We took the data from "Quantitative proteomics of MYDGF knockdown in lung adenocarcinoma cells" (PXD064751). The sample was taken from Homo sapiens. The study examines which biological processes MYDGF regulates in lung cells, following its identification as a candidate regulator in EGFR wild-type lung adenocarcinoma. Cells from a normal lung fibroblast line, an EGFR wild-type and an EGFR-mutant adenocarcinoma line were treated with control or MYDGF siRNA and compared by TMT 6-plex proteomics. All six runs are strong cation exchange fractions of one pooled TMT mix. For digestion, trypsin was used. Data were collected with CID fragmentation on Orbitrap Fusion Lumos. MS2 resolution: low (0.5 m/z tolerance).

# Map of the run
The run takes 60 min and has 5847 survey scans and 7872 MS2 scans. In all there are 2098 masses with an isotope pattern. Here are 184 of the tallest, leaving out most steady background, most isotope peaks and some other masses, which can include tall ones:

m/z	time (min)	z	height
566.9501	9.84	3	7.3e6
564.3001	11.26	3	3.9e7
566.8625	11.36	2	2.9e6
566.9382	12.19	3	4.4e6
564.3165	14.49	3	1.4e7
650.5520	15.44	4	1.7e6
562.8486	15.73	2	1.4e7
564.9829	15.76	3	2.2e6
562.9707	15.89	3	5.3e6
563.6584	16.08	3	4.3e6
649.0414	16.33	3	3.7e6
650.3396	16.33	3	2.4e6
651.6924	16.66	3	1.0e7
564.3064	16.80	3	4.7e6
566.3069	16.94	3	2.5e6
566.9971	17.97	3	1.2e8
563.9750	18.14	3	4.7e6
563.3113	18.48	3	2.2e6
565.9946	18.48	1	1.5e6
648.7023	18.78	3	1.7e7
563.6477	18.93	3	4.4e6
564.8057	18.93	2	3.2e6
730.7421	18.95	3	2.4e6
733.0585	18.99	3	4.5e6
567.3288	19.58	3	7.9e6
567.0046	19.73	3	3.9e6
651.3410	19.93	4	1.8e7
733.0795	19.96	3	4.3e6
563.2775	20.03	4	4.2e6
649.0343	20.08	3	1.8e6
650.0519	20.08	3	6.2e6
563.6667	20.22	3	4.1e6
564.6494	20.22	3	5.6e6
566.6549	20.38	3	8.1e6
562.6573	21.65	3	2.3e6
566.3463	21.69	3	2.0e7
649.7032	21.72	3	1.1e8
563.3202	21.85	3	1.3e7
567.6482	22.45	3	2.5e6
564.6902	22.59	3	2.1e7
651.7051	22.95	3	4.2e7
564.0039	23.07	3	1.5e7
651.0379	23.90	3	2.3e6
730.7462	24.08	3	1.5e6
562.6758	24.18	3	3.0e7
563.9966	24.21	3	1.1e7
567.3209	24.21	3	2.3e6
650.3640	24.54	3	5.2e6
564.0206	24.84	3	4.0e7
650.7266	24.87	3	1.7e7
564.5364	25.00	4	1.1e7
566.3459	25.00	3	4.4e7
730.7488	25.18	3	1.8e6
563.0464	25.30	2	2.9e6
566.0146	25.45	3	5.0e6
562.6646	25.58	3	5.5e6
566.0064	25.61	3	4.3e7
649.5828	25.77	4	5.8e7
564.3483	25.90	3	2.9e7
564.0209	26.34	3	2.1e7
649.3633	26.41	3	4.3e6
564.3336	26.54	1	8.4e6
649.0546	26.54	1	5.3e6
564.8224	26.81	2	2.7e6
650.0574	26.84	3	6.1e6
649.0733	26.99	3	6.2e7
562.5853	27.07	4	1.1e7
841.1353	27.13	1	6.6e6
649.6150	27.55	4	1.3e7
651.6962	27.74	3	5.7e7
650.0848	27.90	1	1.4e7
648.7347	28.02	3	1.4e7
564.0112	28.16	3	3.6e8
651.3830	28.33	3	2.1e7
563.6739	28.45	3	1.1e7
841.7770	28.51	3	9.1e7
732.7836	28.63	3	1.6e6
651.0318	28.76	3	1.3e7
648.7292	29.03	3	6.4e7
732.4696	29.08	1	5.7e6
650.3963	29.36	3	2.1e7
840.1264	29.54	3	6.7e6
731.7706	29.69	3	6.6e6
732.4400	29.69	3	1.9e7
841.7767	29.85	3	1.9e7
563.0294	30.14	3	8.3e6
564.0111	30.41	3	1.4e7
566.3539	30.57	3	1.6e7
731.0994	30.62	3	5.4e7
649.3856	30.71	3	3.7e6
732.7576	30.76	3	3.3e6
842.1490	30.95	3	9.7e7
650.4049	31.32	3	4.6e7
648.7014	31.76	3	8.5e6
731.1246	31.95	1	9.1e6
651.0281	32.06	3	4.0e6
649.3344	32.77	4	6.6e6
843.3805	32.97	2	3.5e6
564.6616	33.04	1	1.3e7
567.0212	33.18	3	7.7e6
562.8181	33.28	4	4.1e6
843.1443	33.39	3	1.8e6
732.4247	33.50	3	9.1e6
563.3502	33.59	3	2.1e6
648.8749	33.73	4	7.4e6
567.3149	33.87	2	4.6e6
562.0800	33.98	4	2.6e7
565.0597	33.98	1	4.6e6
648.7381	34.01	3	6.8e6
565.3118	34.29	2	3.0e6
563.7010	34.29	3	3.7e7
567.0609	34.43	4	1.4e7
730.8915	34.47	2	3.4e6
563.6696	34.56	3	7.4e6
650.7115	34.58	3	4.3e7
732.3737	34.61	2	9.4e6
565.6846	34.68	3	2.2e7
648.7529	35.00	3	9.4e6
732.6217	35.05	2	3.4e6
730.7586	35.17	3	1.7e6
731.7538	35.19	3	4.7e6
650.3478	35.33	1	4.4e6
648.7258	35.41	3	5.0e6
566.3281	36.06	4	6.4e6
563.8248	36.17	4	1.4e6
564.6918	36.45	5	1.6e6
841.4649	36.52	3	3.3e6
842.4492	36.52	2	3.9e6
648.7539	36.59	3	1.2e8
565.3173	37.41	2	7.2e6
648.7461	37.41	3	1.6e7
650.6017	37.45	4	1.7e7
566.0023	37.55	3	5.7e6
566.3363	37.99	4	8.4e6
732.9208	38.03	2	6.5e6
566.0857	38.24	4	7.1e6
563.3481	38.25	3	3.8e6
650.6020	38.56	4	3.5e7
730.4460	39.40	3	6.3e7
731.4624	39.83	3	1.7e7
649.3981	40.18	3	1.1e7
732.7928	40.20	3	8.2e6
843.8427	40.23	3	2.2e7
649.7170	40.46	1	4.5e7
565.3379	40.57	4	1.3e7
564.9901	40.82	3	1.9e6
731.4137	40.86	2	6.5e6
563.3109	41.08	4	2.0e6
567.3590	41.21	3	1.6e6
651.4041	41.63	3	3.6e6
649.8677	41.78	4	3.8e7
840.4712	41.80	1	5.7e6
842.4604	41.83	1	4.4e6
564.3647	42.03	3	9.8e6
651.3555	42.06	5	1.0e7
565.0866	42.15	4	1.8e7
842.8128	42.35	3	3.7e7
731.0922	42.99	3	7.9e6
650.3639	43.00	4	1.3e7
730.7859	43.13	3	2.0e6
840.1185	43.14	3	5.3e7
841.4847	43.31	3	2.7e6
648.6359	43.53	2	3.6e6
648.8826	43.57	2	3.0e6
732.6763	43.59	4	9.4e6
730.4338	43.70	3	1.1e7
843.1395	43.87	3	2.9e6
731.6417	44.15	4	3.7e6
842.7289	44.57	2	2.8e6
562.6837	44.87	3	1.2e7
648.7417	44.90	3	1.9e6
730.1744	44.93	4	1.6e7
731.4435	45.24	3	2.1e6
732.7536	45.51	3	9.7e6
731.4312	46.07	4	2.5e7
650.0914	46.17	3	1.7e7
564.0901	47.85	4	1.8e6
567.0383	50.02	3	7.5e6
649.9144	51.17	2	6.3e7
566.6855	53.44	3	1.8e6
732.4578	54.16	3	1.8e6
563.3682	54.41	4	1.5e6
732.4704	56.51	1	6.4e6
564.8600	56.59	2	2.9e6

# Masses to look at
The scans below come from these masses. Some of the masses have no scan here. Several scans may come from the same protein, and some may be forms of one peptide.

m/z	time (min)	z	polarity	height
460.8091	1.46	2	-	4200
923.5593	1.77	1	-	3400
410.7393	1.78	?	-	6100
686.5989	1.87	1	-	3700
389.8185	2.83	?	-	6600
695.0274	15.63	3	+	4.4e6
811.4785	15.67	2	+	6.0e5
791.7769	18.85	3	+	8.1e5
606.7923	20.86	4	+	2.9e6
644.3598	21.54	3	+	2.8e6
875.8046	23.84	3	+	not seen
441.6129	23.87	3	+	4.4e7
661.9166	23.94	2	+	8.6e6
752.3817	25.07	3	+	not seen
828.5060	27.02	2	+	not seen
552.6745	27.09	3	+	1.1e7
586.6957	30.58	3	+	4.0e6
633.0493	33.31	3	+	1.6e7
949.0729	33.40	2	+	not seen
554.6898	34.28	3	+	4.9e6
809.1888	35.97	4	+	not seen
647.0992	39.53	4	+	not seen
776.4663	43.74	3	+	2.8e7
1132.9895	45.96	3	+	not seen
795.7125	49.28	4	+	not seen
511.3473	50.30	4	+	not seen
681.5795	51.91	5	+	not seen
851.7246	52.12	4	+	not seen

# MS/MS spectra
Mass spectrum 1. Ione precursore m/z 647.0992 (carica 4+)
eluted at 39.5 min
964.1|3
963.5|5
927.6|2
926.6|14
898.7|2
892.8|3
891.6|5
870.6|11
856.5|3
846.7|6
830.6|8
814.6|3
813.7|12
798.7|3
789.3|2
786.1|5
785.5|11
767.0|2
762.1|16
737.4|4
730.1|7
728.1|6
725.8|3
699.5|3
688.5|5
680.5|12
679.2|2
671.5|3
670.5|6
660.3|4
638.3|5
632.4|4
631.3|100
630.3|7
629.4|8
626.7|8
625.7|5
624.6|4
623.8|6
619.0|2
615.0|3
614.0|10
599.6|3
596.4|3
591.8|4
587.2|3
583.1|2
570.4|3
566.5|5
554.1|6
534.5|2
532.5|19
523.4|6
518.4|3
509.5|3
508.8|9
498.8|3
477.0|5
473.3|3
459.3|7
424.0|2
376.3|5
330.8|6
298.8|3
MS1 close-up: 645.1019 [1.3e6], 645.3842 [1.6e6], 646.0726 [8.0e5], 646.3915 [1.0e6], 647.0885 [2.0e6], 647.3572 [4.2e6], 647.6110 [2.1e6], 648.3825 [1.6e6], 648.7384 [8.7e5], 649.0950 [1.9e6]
Call: (tmt)-GIGIENIHYLN(deam)DGLWHM(ox)K(tmt) [almost certain]
Annotation: 523.4 = y2; 532.5 = b8^2; 570.4 = b4; 614.0 = b9^2; 680.5 = y9^2; 699.5 = b5; 762.1 = y10^2; 785.5 = b12^2; 813.7 = b6; 814.6 = b6 isotope; 846.7 = y4; 870.6 = b14^2; 926.6 = b7; 927.6 = b7 isotope

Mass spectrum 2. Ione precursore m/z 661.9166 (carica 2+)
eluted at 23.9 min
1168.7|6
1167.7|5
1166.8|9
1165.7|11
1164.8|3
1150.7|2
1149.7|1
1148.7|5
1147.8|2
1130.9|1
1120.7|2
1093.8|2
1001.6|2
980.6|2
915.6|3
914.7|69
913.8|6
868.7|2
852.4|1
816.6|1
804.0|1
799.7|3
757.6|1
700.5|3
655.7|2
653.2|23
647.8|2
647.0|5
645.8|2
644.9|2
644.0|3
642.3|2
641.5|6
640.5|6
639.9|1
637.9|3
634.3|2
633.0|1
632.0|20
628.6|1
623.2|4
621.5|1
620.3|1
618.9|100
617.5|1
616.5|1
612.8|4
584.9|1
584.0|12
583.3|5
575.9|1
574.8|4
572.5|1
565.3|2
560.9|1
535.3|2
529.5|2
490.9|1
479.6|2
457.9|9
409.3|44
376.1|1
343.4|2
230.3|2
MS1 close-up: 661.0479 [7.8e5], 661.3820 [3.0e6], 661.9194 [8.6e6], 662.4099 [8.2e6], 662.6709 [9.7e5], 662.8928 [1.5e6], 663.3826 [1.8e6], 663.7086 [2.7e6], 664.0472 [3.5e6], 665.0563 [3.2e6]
Call: (tmt)-LK(tmt)VDSFR [highly likely]
Annotation: 409.3 = y3; 457.9 = b4^2; 653.2 = parent-H2O^2; 700.5 = b2; 799.7 = b3; 914.7 = b4; 915.6 = b4 isotope; 980.6 = y6; 1001.6 = b5; 1120.7 = a6; 1148.7 = b6; 1149.7 = b6 isotope

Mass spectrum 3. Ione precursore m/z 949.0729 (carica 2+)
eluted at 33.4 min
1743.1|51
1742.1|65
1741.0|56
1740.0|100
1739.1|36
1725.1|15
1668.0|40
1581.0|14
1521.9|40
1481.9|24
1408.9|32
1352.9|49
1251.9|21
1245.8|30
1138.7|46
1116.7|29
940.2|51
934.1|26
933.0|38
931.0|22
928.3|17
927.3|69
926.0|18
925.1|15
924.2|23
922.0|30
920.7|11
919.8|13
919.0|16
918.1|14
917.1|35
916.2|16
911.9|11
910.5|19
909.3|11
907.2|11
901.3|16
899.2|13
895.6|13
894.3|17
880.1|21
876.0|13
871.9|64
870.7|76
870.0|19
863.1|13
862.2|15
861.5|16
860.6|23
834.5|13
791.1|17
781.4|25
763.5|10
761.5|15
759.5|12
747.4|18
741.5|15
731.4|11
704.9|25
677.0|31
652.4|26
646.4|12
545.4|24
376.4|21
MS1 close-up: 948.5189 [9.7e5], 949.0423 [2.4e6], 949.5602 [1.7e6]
Call: (tmt)-SVETLK(tmt)EM(diox)IK(tmt) [highly likely]
Annotation: 376.4 = y1; 545.4 = b3; 646.4 = b4; 652.4 = y3; 677.0 = y7^2; 704.9 = b8^2; 741.5 = b5-H2O or y8^2; 759.5 = b5; 761.5 = b9^2; 763.5 = y4-H2O; 781.4 = y4; 791.1 = y9^2; 940.2 = parent-H2O^2; 1116.7 = b6; 1138.7 = y5; 1245.8 = b7; 1251.9 = y6; 1352.9 = y7; 1408.9 = b8; 1481.9 = y8; 1521.9 = b9; 1581.0 = y9

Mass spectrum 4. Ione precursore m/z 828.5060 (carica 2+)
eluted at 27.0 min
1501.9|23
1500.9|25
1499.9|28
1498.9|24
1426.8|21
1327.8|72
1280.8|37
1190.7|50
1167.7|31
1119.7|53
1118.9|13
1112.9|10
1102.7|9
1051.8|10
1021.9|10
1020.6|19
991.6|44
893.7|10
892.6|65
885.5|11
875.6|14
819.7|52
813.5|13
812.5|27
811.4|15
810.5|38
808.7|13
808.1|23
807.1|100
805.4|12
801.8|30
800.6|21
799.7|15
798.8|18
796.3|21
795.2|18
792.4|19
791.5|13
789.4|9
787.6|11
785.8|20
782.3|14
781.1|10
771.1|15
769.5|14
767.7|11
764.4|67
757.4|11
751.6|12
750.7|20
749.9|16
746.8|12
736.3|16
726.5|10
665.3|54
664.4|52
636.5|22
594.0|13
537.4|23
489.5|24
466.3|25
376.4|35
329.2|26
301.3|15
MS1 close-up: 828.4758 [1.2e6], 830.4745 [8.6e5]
Call: (tmt)-VHAQVQQFLK(tmt) [almost certain]
Annotation: 301.3 = a1; 329.2 = b1; 376.4 = y1; 466.3 = b2; 489.5 = y2; 537.4 = b3; 636.5 = y3; 664.4 = y9^2; 665.3 = b4; 764.4 = y4 or b5; 819.7 = parent-H2O^2; 875.6 = b6-NH3 or y5-NH3; 892.6 = y5; 893.7 = y5 isotope; 991.6 = y6; 1020.6 = b7; 1119.7 = y7; 1167.7 = b8; 1190.7 = y8; 1280.8 = b9; 1327.8 = y9

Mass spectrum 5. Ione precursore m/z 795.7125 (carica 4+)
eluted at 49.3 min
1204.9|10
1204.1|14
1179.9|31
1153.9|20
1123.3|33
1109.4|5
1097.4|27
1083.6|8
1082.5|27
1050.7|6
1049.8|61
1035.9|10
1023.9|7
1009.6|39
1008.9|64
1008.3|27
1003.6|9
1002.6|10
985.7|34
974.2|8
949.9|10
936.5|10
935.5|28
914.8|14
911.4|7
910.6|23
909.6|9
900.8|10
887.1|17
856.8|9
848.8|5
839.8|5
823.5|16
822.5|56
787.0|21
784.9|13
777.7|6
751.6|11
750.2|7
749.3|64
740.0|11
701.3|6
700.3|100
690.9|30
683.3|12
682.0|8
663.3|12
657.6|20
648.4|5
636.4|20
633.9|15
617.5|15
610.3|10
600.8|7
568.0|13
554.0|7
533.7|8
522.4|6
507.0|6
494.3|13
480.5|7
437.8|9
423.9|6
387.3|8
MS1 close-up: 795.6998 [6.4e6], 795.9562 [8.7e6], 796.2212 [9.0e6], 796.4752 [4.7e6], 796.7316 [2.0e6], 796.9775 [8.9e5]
Call: (tmt)-K(tmt)GETIFVERPLVAAQFLWNALYR [almost certain]
Annotation: 387.3 = b3^2; 437.8 = b4^2; 494.3 = b5^2; 522.4 = y4; 568.0 = b6^2; 610.3 = b12^3; 617.5 = b7^2; 633.9 = b13^3; 636.4 = y5; 657.6 = b14^3; 682.0 = b8^2; 700.3 = b15^3; 749.3 = b16^3; 787.0 = b17^3; 822.5 = y6; 823.5 = y6 isotope; 887.1 = b19^3; 909.6 = y15^2; 914.8 = b12^2; 935.5 = y7; 936.5 = y7 isotope; 974.2 = y16^2; 985.7 = b14^2; 1023.9 = y17^2; 1049.8 = b15^2; 1082.5 = y8; 1083.6 = y8 isotope; 1097.4 = y18^2; 1123.3 = b16^2; 1153.9 = y19^2; 1179.9 = b17^2; 1204.1 = y20^2

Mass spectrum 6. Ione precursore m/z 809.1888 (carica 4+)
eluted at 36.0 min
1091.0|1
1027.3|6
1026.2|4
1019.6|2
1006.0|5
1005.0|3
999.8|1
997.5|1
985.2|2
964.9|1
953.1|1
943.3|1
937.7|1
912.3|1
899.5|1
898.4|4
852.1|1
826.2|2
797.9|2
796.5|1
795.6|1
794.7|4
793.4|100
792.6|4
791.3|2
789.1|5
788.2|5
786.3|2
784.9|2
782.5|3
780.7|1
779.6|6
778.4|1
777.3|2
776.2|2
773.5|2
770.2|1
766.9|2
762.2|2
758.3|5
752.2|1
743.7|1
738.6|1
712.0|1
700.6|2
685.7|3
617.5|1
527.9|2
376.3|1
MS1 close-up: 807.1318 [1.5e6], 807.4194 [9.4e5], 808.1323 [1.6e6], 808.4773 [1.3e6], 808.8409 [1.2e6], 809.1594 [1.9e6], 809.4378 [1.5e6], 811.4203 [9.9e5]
Call: (tmt)-IQAQIDRFPIGDREGEWQTM(ox)IQK(tmt) [highly likely]
Annotation: 779.6 = y17^3; 792.6 = b12^2; 826.2 = y11^2; 898.4 = b6; 899.5 = b6 isotope

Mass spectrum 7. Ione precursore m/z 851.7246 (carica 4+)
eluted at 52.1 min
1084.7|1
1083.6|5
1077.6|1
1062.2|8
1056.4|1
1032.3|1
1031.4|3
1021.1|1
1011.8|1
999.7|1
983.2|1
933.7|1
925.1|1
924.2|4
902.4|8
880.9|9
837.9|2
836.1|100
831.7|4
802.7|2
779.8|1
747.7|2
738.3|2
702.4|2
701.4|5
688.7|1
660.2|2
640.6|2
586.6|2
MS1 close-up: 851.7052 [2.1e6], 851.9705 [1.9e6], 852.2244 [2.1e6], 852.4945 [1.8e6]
Call: (tmt)-DIQDLK(tmt)FGVEQDVDM(ox)VFASFIRK(tmt) [highly likely]
Annotation: 701.4 = b4; 702.4 = b4 isotope; 924.2 = b12^2; 1031.4 = b14^2

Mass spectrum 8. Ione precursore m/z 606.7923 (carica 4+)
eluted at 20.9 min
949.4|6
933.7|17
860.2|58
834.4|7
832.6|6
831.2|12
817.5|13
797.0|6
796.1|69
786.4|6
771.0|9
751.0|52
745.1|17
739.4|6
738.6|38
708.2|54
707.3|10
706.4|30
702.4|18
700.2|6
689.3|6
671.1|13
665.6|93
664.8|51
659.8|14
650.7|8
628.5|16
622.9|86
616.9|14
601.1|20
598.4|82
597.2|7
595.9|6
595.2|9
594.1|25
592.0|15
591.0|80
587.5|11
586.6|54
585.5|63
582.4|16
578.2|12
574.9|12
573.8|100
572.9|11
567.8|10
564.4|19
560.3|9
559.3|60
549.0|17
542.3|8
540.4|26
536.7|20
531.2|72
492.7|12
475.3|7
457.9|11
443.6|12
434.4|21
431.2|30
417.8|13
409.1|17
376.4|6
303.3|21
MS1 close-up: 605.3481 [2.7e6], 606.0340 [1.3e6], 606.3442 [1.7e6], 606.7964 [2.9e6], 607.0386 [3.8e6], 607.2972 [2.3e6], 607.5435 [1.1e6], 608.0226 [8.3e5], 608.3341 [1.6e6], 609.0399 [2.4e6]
Call: (tmt)-GQYEHYHAIFDQM(ox)QQQR [almost certain]
Annotation: 303.3 = y2; 417.8 = y6^2; 431.2 = y3; 475.3 = y7^2; 531.2 = b11^3; 542.3 = y4-NH3; 549.0 = y8^2; 559.3 = y4; 560.3 = y4 isotope; 572.9 = b7^2; 578.2 = b3; 622.9 = b13^3; 664.8 = b9^2; 706.4 = y5; 708.2 = b15^3; 738.6 = b10^2; 751.0 = b16^3; 796.1 = b11^2; 817.5 = y6-NH3; 834.4 = y6; 860.2 = b12^2; 933.7 = b13^2; 949.4 = y7

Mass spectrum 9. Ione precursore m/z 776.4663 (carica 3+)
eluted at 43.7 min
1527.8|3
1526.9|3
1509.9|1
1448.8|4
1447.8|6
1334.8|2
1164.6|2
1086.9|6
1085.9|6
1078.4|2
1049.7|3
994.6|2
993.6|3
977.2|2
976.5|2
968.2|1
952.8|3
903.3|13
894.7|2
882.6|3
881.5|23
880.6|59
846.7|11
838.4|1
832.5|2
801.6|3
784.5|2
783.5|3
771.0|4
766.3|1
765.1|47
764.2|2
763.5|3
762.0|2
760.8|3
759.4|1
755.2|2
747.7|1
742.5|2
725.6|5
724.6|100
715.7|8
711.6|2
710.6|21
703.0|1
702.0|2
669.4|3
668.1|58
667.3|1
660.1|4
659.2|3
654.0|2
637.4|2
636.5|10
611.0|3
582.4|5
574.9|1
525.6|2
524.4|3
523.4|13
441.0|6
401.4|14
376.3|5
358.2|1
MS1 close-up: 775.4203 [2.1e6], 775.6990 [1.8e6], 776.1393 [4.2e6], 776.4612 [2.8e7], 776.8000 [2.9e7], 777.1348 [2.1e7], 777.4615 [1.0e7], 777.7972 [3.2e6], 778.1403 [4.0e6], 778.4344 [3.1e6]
Call: (tmt)-VK(tmt)DTFNGNLPFLFK(tmt) [almost certain]
Annotation: 376.3 = y1; 401.4 = b3^2; 441.0 = y5^2; 523.4 = y2; 524.4 = y2 isotope; 582.4 = b6^2; 611.0 = b7^2; 636.5 = y3; 637.4 = y3 isotope; 668.1 = b8^2; 669.4 = b2-NH3; 715.7 = b9-H2O^2; 724.6 = b9^2; 801.6 = b3; 846.7 = b11^2; 880.6 = y5; 881.5 = y5 isotope; 903.3 = b12^2; 993.6 = y6; 994.6 = y6 isotope; 1049.7 = b5; 1334.8 = b8; 1447.8 = b9; 1448.8 = b9 isotope

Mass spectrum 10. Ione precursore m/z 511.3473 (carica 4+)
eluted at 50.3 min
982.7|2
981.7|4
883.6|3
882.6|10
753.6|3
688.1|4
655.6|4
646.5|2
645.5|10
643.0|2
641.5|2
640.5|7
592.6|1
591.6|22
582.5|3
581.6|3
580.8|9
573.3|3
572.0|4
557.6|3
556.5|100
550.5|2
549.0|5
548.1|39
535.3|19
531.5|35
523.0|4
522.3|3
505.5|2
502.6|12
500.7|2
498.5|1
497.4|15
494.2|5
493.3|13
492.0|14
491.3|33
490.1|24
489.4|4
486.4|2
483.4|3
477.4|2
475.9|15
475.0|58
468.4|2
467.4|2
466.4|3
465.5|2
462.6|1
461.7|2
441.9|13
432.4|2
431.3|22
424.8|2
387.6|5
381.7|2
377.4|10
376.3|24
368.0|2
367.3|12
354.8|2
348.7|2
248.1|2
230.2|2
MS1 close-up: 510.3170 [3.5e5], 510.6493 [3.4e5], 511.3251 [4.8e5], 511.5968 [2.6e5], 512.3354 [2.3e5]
Call: (tmt)-LIALLEVLSQK(tmt)K(tmt) [almost certain]
Annotation: 367.3 = y2^2; 376.3 = y1; 431.3 = y3^2; 441.9 = b6^2; 475.0 = y4^2; 491.3 = b7^2; 531.5 = y5^2; 548.1 = b8^2; 580.8 = y6^2; 591.6 = b9^2; 640.5 = b4; 641.5 = b4 isotope; 645.5 = y7^2; 655.6 = b10^2; 753.6 = b5; 882.6 = b6; 883.6 = b6 isotope; 981.7 = b7; 982.7 = b7 isotope

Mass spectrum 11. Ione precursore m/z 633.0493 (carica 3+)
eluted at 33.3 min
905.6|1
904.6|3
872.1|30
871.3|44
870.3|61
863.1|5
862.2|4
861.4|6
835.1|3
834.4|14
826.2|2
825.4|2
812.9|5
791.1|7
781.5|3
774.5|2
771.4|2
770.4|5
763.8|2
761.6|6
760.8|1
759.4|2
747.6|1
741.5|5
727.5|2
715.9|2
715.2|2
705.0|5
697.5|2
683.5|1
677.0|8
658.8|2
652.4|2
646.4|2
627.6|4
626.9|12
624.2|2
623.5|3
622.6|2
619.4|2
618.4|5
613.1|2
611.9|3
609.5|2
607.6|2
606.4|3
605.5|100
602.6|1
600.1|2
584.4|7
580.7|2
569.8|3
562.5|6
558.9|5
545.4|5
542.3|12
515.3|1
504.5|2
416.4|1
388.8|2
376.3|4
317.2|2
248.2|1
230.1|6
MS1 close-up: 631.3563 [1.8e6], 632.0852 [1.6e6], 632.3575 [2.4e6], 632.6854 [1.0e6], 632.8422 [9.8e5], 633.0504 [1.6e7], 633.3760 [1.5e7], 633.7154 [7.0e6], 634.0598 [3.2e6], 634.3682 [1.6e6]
Call: (tmt)-SVETLK(tmt)EM(diox)IK(tmt) [about even]
Annotation: 376.3 = y1; 545.4 = b3; 558.9 = b6^2; 623.5 = b7^2; 626.9 = y6^2; 652.4 = y3; 677.0 = y7^2; 705.0 = b8^2; 759.4 = b5; 761.6 = b9^2; 781.5 = y4; 791.1 = y9^2

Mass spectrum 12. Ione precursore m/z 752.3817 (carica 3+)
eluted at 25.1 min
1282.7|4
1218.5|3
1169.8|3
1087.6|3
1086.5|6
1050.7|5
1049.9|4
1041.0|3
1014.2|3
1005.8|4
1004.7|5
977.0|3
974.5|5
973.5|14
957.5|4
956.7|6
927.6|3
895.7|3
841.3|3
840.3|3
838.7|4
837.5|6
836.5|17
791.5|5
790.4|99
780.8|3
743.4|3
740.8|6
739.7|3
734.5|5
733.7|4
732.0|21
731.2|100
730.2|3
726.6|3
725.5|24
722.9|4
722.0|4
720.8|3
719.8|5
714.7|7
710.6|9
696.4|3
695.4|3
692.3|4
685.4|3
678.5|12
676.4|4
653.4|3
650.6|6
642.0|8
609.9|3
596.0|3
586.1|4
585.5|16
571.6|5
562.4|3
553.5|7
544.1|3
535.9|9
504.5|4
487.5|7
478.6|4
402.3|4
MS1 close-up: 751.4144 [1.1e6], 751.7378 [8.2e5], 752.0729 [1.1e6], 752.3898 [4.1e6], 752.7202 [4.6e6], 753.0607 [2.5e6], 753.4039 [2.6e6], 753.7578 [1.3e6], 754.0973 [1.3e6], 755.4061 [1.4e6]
Call: (tmt)-NVHM(ox)NDNVLHSAFEVGAR [almost certain]
Annotation: 402.3 = y4; 487.5 = y9^2; 535.9 = b7^2; 544.1 = y10^2; 562.4 = b3-H2O; 585.5 = b8^2; 642.0 = b9^2; 650.6 = y12^2; 678.5 = y6; 710.6 = b10^2; 836.5 = y8; 837.5 = y8 isotope; 927.6 = b14^2; 973.5 = y9; 974.5 = y9 isotope; 1041.0 = b17^2; 1086.5 = y10; 1087.6 = y10 isotope; 1169.8 = b8; 1282.7 = b9

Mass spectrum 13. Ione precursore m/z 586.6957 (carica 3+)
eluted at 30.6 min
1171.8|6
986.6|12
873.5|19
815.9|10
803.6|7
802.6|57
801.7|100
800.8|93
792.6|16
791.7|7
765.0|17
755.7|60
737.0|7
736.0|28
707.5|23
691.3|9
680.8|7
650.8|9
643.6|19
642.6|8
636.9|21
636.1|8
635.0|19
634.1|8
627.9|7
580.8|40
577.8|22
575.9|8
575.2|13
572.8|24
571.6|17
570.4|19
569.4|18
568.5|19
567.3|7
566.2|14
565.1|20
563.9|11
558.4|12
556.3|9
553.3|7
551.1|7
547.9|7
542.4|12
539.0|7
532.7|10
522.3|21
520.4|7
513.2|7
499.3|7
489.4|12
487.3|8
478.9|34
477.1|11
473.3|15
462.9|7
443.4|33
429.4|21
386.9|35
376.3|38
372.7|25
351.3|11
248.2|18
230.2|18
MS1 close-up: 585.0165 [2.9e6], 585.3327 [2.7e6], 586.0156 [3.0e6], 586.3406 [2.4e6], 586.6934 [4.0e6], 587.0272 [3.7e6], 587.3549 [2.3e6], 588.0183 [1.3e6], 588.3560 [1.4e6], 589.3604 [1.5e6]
Call: (tmt)-K(tmt)NALASEIQGLR [almost certain]
Annotation: 351.3 = b2^2; 386.9 = b3^2; 443.4 = b4^2; 473.3 = y4; 478.9 = b5^2; 520.4 = y10-H2O^2; 522.3 = b6^2; 568.5 = y5-H2O; 580.8 = parent-H2O^3; 643.6 = b8^2; 707.5 = b9^2; 736.0 = b10^2; 792.6 = b11^2; 873.5 = y8; 986.6 = y9; 1171.8 = y11

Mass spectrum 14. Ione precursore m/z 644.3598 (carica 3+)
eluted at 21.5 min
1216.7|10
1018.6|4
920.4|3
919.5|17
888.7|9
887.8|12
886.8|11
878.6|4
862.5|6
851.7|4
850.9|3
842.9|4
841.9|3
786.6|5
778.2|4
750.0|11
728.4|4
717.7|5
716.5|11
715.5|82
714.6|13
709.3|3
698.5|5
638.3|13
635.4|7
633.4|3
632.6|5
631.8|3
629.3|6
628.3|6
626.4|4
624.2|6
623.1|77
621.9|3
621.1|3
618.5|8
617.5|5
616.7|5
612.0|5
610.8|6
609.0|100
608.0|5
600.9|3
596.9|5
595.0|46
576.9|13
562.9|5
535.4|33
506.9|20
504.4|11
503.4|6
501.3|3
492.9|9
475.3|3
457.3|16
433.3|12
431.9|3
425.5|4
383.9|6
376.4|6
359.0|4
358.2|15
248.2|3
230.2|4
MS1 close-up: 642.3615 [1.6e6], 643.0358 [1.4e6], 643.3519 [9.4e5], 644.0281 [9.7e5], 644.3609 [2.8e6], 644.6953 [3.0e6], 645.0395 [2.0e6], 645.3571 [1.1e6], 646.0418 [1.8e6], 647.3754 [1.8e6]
Call: (tmt)-TVAHAGM(ox)VGFPNAGK(tmt) [almost certain]
Annotation: 358.2 = y1-H2O or y5^2; 376.4 = y1; 433.3 = y2; 457.3 = b7^2; 504.4 = y3; 506.9 = b8^2; 535.4 = b9^2; 609.0 = b10^2; 618.5 = y4; 698.5 = y5-NH3; 709.3 = b5; 714.6 = b12^2; 715.5 = y5; 716.5 = y5 isotope; 750.0 = b13^2; 862.5 = y6; 919.5 = y7; 920.4 = y7 isotope; 1018.6 = y8; 1216.7 = b10

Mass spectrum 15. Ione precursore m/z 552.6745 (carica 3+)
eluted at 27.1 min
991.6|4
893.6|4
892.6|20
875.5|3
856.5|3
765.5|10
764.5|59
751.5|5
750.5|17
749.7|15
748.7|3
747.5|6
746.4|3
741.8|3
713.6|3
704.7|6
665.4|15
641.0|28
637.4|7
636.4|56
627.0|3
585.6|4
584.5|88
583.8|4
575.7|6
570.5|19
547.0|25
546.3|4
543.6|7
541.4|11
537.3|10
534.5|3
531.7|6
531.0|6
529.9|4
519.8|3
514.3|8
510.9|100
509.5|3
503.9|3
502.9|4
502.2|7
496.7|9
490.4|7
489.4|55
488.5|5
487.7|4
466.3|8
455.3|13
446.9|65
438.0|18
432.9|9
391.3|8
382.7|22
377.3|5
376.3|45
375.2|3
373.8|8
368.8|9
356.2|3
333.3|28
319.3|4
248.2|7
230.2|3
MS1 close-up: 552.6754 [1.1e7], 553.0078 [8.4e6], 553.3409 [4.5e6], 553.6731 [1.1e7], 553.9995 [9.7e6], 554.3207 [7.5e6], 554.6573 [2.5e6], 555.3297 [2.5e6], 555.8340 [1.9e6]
The same neutral mass as scan 4, at another charge and at about the same time. Recurring here: that scan's b2, b3, b4, y1, y2, y3 and y6.
Call: (tmt)-VHAQVQQFLK(tmt) [almost certain]
Annotation: 333.3 = b4^2; 376.3 = y1; 377.3 = y1 isotope; 382.7 = b5^2 or y4^2; 446.9 = y5^2 or b6^2; 466.3 = b2; 489.4 = y2; 490.4 = y2 isotope; 496.7 = y6^2; 510.9 = b7^2; 537.3 = b3; 547.0 = parent-H2O^3; 584.5 = b8^2; 636.4 = y3; 641.0 = b9^2; 665.4 = b4; 764.5 = y4 or b5; 892.6 = y5 or b6; 991.6 = y6

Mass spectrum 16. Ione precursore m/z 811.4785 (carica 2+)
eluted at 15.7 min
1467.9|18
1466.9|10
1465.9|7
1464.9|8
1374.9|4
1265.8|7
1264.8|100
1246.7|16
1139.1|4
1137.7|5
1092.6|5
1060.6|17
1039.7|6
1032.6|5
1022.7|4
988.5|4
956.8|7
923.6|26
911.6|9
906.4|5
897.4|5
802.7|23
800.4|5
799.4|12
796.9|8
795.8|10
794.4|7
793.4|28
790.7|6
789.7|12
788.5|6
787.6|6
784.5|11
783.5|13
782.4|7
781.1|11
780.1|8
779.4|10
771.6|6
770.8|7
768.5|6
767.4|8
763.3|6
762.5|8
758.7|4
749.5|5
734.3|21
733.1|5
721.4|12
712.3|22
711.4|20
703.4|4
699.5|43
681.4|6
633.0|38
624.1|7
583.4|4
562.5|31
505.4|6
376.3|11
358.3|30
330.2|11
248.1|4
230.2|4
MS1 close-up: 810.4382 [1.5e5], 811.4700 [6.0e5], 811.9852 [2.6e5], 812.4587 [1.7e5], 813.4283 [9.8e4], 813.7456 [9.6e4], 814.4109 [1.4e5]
Call: (tmt)-QPQQVIHGEK(tmt) [almost certain]
Annotation: 330.2 = a1; 358.3 = b1; 376.3 = y1; 505.4 = y2; 562.5 = y3; 583.4 = b3; 633.0 = y9^2; 681.4 = y4-H2O; 699.5 = y4; 711.4 = b4; 793.4 = b5-NH3; 802.7 = parent-H2O^2; 911.6 = y6; 923.6 = b6; 1022.7 = y7-NH3; 1032.6 = a7; 1039.7 = y7; 1060.6 = b7; 1246.7 = b9; 1264.8 = y9; 1265.8 = y9 isotope

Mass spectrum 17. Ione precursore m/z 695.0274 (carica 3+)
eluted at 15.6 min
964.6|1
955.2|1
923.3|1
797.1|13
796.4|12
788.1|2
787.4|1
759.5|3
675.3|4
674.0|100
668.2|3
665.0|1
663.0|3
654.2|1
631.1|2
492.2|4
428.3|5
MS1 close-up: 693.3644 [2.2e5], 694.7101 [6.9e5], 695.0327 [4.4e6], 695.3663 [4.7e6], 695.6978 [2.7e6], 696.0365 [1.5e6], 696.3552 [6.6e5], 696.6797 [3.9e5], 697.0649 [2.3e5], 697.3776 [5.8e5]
Call: (tmt)-M(ox)DERPIHAEPQYPVR [highly likely]
Annotation: 492.2 = b2; 663.0 = b9^2; 759.5 = y6; 796.4 = y13^2

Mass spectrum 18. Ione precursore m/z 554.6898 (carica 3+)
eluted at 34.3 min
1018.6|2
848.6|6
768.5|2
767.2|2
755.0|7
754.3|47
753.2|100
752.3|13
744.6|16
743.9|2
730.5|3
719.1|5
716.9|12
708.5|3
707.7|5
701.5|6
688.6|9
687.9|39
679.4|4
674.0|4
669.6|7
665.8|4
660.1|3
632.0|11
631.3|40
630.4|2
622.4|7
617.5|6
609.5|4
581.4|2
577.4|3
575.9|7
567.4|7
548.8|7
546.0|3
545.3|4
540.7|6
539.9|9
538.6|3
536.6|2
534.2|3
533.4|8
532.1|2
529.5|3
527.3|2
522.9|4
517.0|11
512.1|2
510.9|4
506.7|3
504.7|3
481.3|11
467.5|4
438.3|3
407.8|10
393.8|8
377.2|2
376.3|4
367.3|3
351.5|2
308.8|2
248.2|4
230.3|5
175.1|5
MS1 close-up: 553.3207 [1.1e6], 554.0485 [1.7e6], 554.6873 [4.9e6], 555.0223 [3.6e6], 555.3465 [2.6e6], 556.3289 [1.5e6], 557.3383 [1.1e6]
Call: (tmt)-GK(tmt)GLFATQLIR [almost certain]
Annotation: 175.1 = y1; 407.8 = b4^2; 481.3 = y8^2 or b5^2; 517.0 = b6^2; 529.5 = y4; 567.4 = b7^2; 630.4 = y5; 631.3 = b8^2; 687.9 = b9^2; 744.6 = b10^2; 848.6 = y7; 1018.6 = y9

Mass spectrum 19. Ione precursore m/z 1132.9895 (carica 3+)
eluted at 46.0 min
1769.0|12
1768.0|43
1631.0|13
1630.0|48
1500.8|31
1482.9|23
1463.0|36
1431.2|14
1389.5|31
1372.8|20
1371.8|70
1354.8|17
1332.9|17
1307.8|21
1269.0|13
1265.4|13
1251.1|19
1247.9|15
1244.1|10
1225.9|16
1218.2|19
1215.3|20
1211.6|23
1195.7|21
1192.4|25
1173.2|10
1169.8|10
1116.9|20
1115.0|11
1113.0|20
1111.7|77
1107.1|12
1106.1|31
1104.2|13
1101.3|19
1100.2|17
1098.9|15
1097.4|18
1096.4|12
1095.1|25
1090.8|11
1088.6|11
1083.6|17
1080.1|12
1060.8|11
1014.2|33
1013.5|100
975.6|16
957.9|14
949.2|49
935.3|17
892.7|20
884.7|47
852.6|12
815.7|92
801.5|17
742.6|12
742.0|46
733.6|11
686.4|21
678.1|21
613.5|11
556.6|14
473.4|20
Call: (tmt)-GIK(tmt)NQLIEQFPGIEPWLNQIM(ox)PK(tmt) [almost certain]
Annotation: 473.4 = y2; 613.5 = b7^2; 678.1 = b8^2; 686.4 = y9^2; 733.6 = y4; 742.0 = b9^2; 815.7 = b10^2; 884.7 = y13^2; 892.7 = b12^2; 949.2 = b13^2; 957.9 = y14^2; 975.6 = y6; 1013.5 = b14^2; 1088.6 = y7; 1211.6 = b17^2; 1225.9 = b7; 1269.0 = b18^2; 1332.9 = b19^2; 1354.8 = b8; 1371.8 = y9; 1372.8 = y9 isotope; 1389.5 = b20^2; 1463.0 = b21^2; 1482.9 = b9; 1500.8 = y10; 1630.0 = b10; 1631.0 = b10 isotope; 1768.0 = y13; 1769.0 = y13 isotope

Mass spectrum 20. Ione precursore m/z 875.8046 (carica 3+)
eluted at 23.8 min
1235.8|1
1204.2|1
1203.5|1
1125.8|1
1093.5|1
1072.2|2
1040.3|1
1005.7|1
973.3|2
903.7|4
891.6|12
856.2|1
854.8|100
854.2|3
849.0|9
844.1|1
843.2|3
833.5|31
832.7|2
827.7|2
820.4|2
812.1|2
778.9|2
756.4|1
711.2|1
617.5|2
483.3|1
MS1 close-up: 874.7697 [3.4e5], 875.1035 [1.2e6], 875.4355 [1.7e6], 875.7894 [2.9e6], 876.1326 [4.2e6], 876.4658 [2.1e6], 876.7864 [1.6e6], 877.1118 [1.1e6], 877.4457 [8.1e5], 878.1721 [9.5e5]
Call: (tmt)-M(ox)AEQDNK(tmt)EAQEM(ox)IGALK(tmt) [highly likely]
Annotation: 617.5 = y4; 903.7 = y12^2

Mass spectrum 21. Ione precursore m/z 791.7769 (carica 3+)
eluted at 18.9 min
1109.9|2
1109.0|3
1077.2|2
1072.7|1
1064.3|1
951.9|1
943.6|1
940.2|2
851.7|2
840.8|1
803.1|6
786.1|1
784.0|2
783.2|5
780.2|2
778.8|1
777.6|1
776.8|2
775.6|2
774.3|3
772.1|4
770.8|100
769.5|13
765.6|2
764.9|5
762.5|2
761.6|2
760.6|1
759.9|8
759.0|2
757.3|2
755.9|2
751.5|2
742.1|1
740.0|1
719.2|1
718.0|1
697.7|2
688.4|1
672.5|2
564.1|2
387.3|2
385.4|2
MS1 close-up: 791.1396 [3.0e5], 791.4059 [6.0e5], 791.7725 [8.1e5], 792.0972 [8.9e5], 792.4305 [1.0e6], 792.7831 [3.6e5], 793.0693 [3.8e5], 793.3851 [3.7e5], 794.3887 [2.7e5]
Call: (tmt)-EEAEAM(ox)NNLK(tmt)PPQAK(tmt) [highly likely]
Annotation: 769.5 = y5; 803.1 = b10^2

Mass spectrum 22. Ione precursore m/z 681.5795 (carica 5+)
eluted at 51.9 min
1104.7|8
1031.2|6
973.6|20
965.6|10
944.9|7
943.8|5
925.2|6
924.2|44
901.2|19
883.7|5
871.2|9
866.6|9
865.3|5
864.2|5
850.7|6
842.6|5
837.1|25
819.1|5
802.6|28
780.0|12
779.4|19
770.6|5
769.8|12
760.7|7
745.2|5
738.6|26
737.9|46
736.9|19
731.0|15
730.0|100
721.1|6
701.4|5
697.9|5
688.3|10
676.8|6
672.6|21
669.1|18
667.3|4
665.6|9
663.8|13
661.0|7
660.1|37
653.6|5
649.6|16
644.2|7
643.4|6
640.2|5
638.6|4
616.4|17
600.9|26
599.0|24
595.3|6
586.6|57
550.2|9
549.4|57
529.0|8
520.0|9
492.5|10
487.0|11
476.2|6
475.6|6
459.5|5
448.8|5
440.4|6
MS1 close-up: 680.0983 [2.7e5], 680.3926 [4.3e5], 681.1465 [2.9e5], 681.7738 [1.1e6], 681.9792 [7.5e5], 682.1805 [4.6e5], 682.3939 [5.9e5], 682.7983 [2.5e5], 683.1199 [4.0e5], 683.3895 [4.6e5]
The same neutral mass as scan 7, in a different charge state and at about the same time. The peaks in common include scan 7's b4, b12^2 and b14^2.
Call: (tmt)-DIQDLK(tmt)FGVEQDVDM(ox)VFASFIRK(tmt) [almost certain]
Annotation: 549.4 = y7^2; 586.6 = b6^2; 599.0 = y8^2; 660.1 = b7^2; 672.6 = y9^2; 701.4 = b4; 730.0 = y10^2; 737.9 = b9^2; 779.4 = y11^2; 802.6 = b10^2; 837.1 = y12^2; 866.6 = b11^2; 901.2 = y13^2; 924.2 = b12^2; 965.6 = y14^2; 973.6 = b13^2; 1031.2 = b14^2; 1104.7 = b15^2

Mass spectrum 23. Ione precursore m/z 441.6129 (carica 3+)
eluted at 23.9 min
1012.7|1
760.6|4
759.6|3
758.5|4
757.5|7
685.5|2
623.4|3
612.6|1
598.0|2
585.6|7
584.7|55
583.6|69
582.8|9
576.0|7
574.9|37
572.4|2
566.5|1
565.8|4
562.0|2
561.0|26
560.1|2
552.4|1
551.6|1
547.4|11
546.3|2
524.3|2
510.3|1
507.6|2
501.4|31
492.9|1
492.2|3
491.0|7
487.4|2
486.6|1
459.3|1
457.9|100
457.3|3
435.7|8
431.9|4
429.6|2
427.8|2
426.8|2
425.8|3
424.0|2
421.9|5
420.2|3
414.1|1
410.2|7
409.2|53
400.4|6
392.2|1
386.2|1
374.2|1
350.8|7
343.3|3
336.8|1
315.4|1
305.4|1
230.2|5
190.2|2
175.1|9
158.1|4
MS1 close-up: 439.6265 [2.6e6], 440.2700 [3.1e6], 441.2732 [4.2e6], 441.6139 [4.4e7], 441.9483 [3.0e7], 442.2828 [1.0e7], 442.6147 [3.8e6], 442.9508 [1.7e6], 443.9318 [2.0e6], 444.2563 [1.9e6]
Call: (tmt)-LK(tmt)VDSFR [almost certain]
Annotation: 158.1 = y1-NH3; 175.1 = y1; 343.3 = b1; 350.8 = b2^2; 400.4 = b3^2; 409.2 = y3; 410.2 = y3 isotope; 435.7 = parent-H2O^3; 457.9 = b4^2; 491.0 = y6^2; 501.4 = b5^2; 565.8 = b6-H2O^2; 574.9 = b6^2; 623.4 = y5

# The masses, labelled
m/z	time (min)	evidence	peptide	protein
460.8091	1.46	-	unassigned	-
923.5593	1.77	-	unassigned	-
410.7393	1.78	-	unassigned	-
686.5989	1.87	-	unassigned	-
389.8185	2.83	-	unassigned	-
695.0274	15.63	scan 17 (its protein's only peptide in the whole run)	(tmt)-M(ox)DERPIHAEPQYPVR	CDH2 (rests on one peptide)
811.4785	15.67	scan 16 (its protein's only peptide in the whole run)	(tmt)-QPQQVIHGEK(tmt)	ITGA3 (rests on one peptide)
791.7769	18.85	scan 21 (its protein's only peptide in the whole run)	(tmt)-EEAEAM(ox)NNLK(tmt)PPQAK(tmt)	C2orf49 (rests on one peptide)
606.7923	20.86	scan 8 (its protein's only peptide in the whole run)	(tmt)-GQYEHYHAIFDQM(ox)QQQR	NEK1 (rests on one peptide)
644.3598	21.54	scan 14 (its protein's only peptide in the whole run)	(tmt)-TVAHAGM(ox)VGFPNAGK(tmt)	MTG2 (rests on one peptide)
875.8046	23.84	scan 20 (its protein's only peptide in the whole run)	(tmt)-M(ox)AEQDNK(tmt)EAQEM(ox)IGALK(tmt)	SPECC1L (rests on one peptide)
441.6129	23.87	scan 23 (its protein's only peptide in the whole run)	(tmt)-LK(tmt)VDSFR	PSME3 (rests on one peptide)
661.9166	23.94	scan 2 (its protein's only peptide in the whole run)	(tmt)-LK(tmt)VDSFR	PSME3 (rests on one peptide)
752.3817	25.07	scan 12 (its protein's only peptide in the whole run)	(tmt)-NVHM(ox)NDNVLHSAFEVGAR	GFUS (rests on one peptide)
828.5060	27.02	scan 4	(tmt)-VHAQVQQFLK(tmt)	WASHC5
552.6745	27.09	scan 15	(tmt)-VHAQVQQFLK(tmt)	WASHC5
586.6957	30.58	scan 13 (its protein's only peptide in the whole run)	(tmt)-K(tmt)NALASEIQGLR	MPDZ (rests on one peptide)
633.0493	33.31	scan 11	(tmt)-SVETLK(tmt)EM(diox)IK(tmt) (only a guess)	PKM, if the peptide is right
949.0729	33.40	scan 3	(tmt)-SVETLK(tmt)EM(diox)IK(tmt)	PKM
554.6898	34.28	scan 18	(tmt)-GK(tmt)GLFATQLIR	SMYD5
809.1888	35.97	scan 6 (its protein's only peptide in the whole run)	(tmt)-IQAQIDRFPIGDREGEWQTM(ox)IQK(tmt)	RANBP9 (rests on one peptide)
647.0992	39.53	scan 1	(tmt)-GIGIENIHYLN(deam)DGLWHM(ox)K(tmt)	MCTS1 (or a close relative)
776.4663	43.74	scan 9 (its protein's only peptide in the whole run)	(tmt)-VK(tmt)DTFNGNLPFLFK(tmt)	MPI (rests on one peptide)
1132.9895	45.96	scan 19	(tmt)-GIK(tmt)NQLIEQFPGIEPWLNQIM(ox)PK(tmt)	MCTS1
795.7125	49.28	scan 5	(tmt)-K(tmt)GETIFVERPLVAAQFLWNALYR	SMYD5
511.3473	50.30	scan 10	(tmt)-LIALLEVLSQK(tmt)K(tmt)	FLNA
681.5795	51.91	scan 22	(tmt)-DIQDLK(tmt)FGVEQDVDM(ox)VFASFIRK(tmt)	PKM
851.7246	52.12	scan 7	(tmt)-DIQDLK(tmt)FGVEQDVDM(ox)VFASFIRK(tmt)	PKM

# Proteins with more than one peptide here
- Scans 1 and 19: 2 peptides of Malignant T-cell-amplified sequence 1 (MCTS1, Q9ULC4). These scans cover residues 24-46 and 161-178 of its 181 residues. 1 of the peptides could also come from a close relative.
- Scans 3, 7 and 22: 2 peptides of Pyruvate kinase PKM (PKM, P14618). These scans cover residues 57-66 and 225-247 of its 531 residues. Scan 11 may belong here too.
- Scans 5 and 18: 2 peptides of Protein-lysine N-trimethyltransferase SMYD5 (SMYD5, Q6GMV2). These scans cover residues 33-66 of its 418 residues.